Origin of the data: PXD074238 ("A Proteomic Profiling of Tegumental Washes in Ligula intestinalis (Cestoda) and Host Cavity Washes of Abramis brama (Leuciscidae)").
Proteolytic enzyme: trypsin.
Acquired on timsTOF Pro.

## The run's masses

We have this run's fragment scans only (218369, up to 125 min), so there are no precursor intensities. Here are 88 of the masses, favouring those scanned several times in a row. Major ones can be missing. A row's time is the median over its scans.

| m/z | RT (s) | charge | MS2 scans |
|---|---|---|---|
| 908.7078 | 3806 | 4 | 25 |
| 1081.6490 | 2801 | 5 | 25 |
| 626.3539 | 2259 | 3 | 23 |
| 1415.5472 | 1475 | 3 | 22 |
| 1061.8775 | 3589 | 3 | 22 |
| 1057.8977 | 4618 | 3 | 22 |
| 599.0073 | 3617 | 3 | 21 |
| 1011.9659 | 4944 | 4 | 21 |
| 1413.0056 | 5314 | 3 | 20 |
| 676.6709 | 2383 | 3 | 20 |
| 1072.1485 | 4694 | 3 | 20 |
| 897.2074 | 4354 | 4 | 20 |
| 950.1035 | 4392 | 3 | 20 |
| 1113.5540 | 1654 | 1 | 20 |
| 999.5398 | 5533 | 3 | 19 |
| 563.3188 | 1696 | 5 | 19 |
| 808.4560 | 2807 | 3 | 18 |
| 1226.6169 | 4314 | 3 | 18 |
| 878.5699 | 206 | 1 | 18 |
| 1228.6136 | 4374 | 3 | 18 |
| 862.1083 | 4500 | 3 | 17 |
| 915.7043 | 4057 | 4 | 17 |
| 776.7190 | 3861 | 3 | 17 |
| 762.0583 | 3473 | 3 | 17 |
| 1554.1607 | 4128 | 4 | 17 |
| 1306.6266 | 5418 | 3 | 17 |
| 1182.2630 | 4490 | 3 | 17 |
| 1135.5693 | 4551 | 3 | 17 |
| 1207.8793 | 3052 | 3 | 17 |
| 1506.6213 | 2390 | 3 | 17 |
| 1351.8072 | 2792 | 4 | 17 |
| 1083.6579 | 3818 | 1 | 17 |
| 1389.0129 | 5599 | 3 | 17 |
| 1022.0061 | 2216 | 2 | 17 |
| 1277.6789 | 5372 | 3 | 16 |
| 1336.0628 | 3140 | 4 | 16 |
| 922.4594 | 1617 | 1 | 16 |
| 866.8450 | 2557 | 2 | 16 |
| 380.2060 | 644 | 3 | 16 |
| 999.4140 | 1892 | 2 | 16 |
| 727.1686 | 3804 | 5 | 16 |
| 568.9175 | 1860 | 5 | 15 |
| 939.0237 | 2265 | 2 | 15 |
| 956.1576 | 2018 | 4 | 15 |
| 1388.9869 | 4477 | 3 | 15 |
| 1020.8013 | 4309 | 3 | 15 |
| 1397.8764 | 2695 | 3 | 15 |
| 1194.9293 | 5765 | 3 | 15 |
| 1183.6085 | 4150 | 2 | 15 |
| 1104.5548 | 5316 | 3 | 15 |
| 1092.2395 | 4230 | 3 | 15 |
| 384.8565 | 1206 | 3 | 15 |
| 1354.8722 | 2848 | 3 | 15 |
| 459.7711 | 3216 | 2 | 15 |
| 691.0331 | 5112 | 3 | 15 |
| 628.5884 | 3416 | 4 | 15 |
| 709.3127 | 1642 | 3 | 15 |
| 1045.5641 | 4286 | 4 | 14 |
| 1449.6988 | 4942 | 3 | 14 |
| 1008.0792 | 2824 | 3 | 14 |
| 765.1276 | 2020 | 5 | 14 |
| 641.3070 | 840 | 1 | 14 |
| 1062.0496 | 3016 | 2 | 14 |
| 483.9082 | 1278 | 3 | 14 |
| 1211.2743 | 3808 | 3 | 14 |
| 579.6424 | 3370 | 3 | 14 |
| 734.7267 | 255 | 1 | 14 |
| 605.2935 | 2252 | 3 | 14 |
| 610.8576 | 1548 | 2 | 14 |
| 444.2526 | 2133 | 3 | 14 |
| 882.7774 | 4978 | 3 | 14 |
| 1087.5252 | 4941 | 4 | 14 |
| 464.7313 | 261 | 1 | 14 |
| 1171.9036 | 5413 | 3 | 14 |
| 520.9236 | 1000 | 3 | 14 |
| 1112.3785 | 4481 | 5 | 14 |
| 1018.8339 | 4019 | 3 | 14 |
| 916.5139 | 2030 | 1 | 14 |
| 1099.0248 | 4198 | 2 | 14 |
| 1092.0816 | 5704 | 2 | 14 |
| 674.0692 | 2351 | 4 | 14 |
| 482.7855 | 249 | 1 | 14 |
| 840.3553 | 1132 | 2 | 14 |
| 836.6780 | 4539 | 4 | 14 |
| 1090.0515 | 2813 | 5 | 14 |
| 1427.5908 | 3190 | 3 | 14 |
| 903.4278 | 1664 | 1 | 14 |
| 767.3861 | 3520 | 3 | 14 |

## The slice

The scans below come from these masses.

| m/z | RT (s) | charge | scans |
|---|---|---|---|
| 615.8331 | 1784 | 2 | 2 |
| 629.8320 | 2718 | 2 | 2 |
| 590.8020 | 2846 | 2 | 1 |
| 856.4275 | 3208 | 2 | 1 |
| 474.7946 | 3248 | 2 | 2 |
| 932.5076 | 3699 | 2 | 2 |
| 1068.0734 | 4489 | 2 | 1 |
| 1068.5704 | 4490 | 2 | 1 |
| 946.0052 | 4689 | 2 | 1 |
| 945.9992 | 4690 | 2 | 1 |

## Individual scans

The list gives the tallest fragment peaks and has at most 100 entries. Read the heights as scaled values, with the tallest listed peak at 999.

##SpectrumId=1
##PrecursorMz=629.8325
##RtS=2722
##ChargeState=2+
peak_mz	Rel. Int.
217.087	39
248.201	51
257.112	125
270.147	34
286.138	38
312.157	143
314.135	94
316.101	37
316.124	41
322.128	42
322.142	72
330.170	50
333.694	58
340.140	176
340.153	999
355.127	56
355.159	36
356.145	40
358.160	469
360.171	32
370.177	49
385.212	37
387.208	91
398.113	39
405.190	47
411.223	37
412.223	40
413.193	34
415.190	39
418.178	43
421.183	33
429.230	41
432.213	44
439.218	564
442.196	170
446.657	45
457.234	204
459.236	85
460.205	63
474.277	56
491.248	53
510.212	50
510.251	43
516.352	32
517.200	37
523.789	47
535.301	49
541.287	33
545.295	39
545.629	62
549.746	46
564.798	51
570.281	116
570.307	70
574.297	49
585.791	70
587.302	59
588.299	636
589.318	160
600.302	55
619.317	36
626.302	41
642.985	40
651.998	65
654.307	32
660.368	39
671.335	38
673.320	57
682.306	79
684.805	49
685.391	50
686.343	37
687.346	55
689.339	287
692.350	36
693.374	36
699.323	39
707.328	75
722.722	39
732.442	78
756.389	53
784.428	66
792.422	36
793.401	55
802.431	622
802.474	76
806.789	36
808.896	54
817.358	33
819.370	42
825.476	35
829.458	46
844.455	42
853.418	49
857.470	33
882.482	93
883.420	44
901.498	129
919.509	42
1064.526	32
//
Assigned peaks: b3-H2O (340.153); y5 (588.299); y7 (802.431); b4-H2O (439.218); b3 (358.160); y6 (689.339); b4 (457.234); int. PSEQ (442.196); y8 (901.498); b2 (257.112); y5-H2O (570.281); int. PSE (314.135); b5 (570.307); y7-H2O (784.428); y4 (491.248); a3 (330.170); a4 (429.230); y6-H2O (671.335); y5-NH3++ (286.138)
Ranked matches: {"[Formyl]-IDTVLTPSEQK": "90%"}

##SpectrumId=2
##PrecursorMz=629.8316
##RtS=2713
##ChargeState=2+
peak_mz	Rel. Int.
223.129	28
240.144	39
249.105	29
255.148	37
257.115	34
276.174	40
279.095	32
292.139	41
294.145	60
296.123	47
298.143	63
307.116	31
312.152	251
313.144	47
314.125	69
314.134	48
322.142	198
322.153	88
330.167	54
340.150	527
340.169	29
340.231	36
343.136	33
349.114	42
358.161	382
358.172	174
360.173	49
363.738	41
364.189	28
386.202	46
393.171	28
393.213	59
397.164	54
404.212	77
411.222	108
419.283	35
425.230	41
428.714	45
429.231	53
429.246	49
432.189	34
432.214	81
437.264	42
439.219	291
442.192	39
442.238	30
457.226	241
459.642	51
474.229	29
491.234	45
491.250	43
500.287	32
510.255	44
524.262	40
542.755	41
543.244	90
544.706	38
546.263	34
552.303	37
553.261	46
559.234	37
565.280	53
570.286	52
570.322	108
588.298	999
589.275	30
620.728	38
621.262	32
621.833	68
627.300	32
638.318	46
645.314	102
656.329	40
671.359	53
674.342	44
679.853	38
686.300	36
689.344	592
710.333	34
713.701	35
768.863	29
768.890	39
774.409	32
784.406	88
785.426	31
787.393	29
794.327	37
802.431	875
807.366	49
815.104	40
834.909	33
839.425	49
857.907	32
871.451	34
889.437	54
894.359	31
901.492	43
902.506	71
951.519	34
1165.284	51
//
Same precursor as scan 1 and at about the same time. Recurring here: scan 1's b2, b3, b4, y4, y5, y6, y7 and y8.
Assigned peaks: y5 (588.298); y7 (802.431); y6 (689.344); b3-H2O (340.150); b3 (358.161); b4-H2O (439.219); b4 (457.226); b5 (570.322); y7-H2O (784.406); y3 (404.212); a3 (330.167); a4 (429.231); b6 (671.359); y5-H2O (570.286); int. PSE (314.134); int. PSE-H2O (296.123); y3-H2O (386.202); y4 (491.250); y8 (901.492); int. PSEQ (442.192); b5-H2O (552.303); b2 (257.115)
Ranked matches: {"[Formyl]-IDTVLTPSEQK": "90%"}

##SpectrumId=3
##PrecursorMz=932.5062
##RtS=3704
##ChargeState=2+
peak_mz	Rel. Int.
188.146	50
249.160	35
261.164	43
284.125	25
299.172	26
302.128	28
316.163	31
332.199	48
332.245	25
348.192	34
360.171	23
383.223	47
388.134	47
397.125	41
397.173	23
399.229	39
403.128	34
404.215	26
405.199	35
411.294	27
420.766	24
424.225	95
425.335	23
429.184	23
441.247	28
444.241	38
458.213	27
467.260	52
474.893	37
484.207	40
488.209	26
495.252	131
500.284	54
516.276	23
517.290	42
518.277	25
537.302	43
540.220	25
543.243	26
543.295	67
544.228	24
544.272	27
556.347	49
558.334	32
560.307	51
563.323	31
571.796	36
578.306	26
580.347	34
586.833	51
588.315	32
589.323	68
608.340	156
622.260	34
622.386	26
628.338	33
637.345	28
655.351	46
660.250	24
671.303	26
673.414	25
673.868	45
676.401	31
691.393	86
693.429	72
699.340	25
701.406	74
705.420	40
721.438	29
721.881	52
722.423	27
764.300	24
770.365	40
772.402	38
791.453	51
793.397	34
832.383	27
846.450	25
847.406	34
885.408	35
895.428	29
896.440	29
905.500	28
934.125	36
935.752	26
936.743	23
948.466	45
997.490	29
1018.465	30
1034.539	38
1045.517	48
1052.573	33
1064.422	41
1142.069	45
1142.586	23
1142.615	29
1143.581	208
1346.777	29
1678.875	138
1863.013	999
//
Assigned peaks: parent (1863.013); y10 M+1 (1143.581); b5 (608.340); b3 (424.225); a6 (693.429); y9 (1045.517); y12-NH3++ (655.351); y8 (948.466); b4 (537.302); b2 (261.164); y4-H2O (444.241); y10++ (571.796); a5 (580.347); y11++ (628.338); b6 (721.438); y10 (1142.586)
Ranked matches: {"LFYLALPPSVYHDVTK as its M+1 isotope": "55%", "none of these": "45%"}

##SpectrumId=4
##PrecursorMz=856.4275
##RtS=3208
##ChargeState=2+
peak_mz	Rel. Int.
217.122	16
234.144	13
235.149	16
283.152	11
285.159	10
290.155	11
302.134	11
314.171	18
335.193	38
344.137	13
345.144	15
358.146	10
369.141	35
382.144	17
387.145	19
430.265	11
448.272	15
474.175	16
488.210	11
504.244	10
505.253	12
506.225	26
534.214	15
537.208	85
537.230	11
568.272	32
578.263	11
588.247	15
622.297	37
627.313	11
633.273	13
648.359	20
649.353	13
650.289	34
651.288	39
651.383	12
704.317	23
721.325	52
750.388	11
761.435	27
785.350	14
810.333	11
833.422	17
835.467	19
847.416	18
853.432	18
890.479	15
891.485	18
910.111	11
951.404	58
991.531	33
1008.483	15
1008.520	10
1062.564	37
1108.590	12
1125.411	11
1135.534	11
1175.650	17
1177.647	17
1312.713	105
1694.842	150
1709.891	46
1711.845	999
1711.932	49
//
Assigned peaks: parent (1711.845); y12 (1312.713); b4 (537.208); b8 (951.404); b6 (721.325); y3 (335.193); y10 (1062.564); a5 (622.297); b5 (650.289); y9 (991.531); b10++ (568.272); y7 (761.435); y6 (648.359); parent-H2O++ (847.416); int. ELA (314.171); y11 (1175.650); y8 (890.479); y4 (448.272); y2 (234.144); int. ATE (302.134); b10 (1135.534); y4-H2O (430.265)
Ranked matches: {"[Formyl]-NQEHLATELAELTSK": "85%", "none of these": "15%"}

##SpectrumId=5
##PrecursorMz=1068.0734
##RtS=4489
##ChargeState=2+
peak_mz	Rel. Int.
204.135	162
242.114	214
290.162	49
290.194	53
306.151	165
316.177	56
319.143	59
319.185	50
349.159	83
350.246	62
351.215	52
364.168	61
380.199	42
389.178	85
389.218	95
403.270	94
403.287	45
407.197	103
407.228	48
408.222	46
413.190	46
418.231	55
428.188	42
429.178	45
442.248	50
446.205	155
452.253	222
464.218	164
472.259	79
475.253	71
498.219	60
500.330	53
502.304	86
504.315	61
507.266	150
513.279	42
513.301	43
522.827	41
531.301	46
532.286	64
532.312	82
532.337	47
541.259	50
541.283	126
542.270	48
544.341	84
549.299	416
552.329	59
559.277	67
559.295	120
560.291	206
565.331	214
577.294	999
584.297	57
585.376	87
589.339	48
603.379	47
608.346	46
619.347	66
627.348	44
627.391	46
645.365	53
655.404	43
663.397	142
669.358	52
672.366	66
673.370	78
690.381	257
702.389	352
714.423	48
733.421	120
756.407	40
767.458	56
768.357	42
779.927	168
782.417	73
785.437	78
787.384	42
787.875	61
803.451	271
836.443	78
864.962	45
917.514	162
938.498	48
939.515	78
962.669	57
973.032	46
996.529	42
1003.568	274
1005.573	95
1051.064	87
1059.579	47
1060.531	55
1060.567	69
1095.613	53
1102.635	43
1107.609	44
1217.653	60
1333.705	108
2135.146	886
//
Assigned peaks: b6 (577.294); parent (2135.146); a6 (549.299); y6 (702.389); y9 (1003.568); b8 (803.451); b7 (690.381); y4 (452.253); b3-H2O (242.114); y5 (565.331); y14++ (779.927); b5 (464.218); y2 (204.135); b5-H2O (446.205); b6-H2O (559.295); b4 (407.197); b4-H2O (389.178); y7-H2O (785.437); b7-H2O (672.366); y11 (1217.653); y17++ (938.498); parent-NH3++ (1059.579); y10 (1102.635)
Ranked matches: {"ASTFGLILDDVSLTHLTFGK": "99%"}

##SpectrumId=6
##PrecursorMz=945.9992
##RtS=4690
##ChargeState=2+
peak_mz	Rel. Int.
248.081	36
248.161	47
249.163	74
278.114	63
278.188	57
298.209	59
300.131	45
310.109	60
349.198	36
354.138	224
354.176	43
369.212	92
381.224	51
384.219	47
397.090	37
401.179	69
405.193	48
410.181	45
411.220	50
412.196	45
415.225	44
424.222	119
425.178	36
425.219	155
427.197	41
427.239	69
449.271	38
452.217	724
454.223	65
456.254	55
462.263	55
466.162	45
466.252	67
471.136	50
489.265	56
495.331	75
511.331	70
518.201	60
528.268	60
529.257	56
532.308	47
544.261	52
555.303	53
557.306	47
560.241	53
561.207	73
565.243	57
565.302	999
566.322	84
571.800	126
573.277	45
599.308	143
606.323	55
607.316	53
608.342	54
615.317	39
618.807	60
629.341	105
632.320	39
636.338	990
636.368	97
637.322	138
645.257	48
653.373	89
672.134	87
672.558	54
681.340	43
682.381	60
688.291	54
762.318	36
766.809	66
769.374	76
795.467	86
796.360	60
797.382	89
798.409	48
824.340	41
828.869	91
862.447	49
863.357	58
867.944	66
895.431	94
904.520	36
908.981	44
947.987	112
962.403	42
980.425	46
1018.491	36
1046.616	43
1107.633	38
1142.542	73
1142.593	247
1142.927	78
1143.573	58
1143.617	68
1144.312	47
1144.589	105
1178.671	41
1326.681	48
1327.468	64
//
Assigned peaks: b4 (565.302); b5 (636.338); b3 (452.217); y10 (1142.593); y5 (599.308); y10++ (571.800); a3 (424.222); y4 (462.263); a5 (608.342); y12 (1326.681); y2 (248.161)
Ranked matches: {"[Formyl]-LFYLALPPSVYHDVTK": "40%", "none of these": "60%"}

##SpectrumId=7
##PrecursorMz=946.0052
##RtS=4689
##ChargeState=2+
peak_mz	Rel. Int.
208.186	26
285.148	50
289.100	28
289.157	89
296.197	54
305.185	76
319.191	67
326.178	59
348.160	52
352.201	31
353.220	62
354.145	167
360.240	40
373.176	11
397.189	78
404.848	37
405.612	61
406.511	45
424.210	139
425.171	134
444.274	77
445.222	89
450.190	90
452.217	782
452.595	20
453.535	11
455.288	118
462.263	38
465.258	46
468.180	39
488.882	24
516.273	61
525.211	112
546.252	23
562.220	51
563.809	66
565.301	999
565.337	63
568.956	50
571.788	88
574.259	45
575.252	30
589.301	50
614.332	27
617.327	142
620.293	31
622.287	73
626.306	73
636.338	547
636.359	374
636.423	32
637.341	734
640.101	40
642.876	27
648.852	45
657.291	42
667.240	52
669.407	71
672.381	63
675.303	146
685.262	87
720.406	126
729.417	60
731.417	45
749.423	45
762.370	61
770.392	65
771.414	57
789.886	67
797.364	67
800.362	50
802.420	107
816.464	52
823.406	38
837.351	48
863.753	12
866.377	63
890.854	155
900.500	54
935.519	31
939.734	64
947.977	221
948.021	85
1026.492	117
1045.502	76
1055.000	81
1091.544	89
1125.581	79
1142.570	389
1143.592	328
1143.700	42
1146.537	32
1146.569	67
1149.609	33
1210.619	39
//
Assigned peaks: -
Ranked matches: unassigned

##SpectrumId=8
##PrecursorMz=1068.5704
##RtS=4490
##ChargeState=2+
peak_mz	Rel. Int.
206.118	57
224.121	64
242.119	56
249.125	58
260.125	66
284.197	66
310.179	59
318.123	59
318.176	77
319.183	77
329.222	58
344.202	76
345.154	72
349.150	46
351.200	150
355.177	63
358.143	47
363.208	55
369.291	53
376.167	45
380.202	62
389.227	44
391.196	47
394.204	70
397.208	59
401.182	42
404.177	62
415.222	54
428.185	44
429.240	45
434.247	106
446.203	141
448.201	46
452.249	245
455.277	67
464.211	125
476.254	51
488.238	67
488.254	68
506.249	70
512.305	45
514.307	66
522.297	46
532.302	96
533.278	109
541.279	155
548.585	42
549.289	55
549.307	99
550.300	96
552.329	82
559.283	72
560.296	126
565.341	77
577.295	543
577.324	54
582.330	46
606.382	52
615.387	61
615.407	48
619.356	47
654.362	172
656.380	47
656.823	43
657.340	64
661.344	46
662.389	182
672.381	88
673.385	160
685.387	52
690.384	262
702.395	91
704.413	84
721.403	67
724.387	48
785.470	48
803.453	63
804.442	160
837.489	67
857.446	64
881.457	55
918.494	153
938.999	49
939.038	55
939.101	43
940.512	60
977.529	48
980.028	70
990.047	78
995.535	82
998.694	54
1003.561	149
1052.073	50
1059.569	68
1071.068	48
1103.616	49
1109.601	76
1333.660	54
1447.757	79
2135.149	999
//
Assigned peaks: parent (2135.149); b6 (577.295); b7 (690.384); y4 (452.249); a7 (662.389); b7-H2O M+1 (673.385); b9 (918.494); y3 (351.200); y9 (1003.561); b5-H2O (446.203); b5 (464.211); y4-H2O (434.247); a6 (549.307); y6 (702.395); b7-H2O (672.381); y5 (565.341); b6-H2O (559.283); y18-H2O++ (980.028); parent-NH3++ (1059.569); b3 (260.125); int. GLI (284.197); b8 (803.453); int. DVSL (415.222); b8-H2O (785.470)
Ranked matches: {"ASTFGLILDDVSLTHLTFGK as its M+1 isotope": "99%"}

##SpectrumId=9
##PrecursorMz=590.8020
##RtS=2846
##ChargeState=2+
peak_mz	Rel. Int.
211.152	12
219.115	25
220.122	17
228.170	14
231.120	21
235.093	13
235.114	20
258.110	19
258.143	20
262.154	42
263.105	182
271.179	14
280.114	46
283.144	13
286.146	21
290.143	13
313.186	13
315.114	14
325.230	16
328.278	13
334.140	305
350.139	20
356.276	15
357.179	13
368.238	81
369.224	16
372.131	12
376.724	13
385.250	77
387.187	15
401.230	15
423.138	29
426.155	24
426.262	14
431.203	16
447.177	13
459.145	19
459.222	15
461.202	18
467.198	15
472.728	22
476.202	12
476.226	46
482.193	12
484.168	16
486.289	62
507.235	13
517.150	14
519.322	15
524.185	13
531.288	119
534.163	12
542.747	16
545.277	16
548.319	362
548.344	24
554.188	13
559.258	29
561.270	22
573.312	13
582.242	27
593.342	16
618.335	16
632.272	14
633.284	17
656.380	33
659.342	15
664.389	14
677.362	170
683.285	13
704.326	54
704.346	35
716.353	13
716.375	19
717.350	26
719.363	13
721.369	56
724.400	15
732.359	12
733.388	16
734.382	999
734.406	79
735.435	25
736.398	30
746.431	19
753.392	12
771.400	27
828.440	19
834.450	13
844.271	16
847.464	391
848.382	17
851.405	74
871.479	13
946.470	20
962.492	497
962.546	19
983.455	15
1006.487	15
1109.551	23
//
Assigned peaks: -
Ranked matches: unassigned

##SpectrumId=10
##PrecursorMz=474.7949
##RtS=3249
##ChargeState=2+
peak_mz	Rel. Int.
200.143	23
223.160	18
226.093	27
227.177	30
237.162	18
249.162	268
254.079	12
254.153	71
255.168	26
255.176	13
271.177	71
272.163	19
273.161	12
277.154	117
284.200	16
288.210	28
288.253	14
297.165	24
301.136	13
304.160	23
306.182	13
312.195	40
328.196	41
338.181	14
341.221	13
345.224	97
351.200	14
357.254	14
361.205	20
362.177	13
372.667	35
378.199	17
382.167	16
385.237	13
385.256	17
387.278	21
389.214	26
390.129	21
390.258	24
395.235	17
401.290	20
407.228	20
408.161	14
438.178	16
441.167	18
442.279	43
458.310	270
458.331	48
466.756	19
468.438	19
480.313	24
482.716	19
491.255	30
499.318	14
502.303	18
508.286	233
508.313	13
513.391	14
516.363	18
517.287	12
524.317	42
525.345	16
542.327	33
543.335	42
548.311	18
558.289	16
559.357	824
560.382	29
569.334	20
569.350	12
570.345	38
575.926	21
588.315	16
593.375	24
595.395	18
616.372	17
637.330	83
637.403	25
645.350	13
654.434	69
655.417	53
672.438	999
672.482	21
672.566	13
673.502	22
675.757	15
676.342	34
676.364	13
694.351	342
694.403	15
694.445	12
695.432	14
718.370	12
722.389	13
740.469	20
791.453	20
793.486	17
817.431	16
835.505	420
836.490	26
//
Assigned peaks: y6 (672.438); y5 (559.357); y7 (835.505); y4 (458.310); a2 (249.162); b2 (277.154); y2-NH3 (271.177); int. LTG-H2O (254.153); y6-H2O (654.434); y6-NH3 (655.417); y5-NH3 (542.327); int. LL (227.177); y3 (401.290); int. LTG (272.163); b5 (548.311); int. GLL (284.200)
Ranked matches: {"LYLTGLLR": "98%"}

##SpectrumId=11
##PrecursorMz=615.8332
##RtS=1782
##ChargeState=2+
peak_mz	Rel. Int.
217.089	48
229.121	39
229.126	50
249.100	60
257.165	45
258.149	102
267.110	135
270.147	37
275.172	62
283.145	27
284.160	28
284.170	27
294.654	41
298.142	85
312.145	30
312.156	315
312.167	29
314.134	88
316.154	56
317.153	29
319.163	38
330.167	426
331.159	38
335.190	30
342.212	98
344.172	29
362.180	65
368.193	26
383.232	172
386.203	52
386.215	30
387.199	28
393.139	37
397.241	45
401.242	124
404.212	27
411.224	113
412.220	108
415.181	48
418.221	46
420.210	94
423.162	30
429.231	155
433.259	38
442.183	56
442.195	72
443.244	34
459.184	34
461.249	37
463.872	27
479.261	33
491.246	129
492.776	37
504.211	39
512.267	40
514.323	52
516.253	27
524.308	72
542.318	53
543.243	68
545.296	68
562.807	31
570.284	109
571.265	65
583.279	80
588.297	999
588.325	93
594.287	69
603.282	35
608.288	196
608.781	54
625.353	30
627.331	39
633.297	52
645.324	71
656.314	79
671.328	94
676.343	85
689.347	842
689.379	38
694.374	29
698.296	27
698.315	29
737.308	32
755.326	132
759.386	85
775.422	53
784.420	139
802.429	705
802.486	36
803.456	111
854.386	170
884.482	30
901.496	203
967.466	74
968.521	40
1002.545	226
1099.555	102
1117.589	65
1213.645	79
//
Against scan 2, the neutral mass is about 28.00 Da lighter. Recurring here: that scan's y3, y4, y5, y6, y7 and y8. Shifted by that mass: scan 2's b2 to 229.121, b3 to 330.167, b4 to 429.231, b5 to 542.318.
Assigned peaks: y5 (588.297); y6 (689.347); y7 (802.429); b3 (330.167); b3-H2O (312.156); y9 (1002.545); y8 (901.496); b4 (429.231); y7-H2O (784.420); y4 (491.246); a4 (401.242); b4-H2O (411.224); y5-H2O (570.284); y10-H2O (1099.555); y2-NH3 (258.149); y6-H2O (671.328); int. PSE (314.134); int. PSEQ (442.195); b5-H2O (524.308); y5-NH3 (571.265); y10 (1117.589); y2 (275.172); b5 (542.318); y3-H2O (386.203); a5 (514.323); int. TPSE (415.181); y5++ (294.654); b2 (229.121); y9-H2O++ (492.776); y8-NH3 (884.482); b6-H2O (625.353); y3 (404.212)
Ranked matches: {"IDTVLTPSEQK": "99%"}

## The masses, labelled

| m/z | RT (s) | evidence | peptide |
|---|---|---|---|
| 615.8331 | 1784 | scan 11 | IDTVLTPSEQK |
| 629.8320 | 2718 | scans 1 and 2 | [Formyl]-IDTVLTPSEQK |
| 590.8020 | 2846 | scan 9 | unknown |
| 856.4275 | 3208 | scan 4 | [Formyl]-NQEHLATELAELTSK |
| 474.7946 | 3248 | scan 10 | LYLTGLLR |
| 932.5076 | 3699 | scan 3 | LFYLALPPSVYHDVTK as its M+1 isotope (uncertain) |
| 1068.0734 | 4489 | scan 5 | ASTFGLILDDVSLTHLTFGK |
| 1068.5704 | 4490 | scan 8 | ASTFGLILDDVSLTHLTFGK as its M+1 isotope |
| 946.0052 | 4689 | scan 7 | unknown |
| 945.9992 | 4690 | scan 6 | [Formyl]-LFYLALPPSVYHDVTK (only a guess) |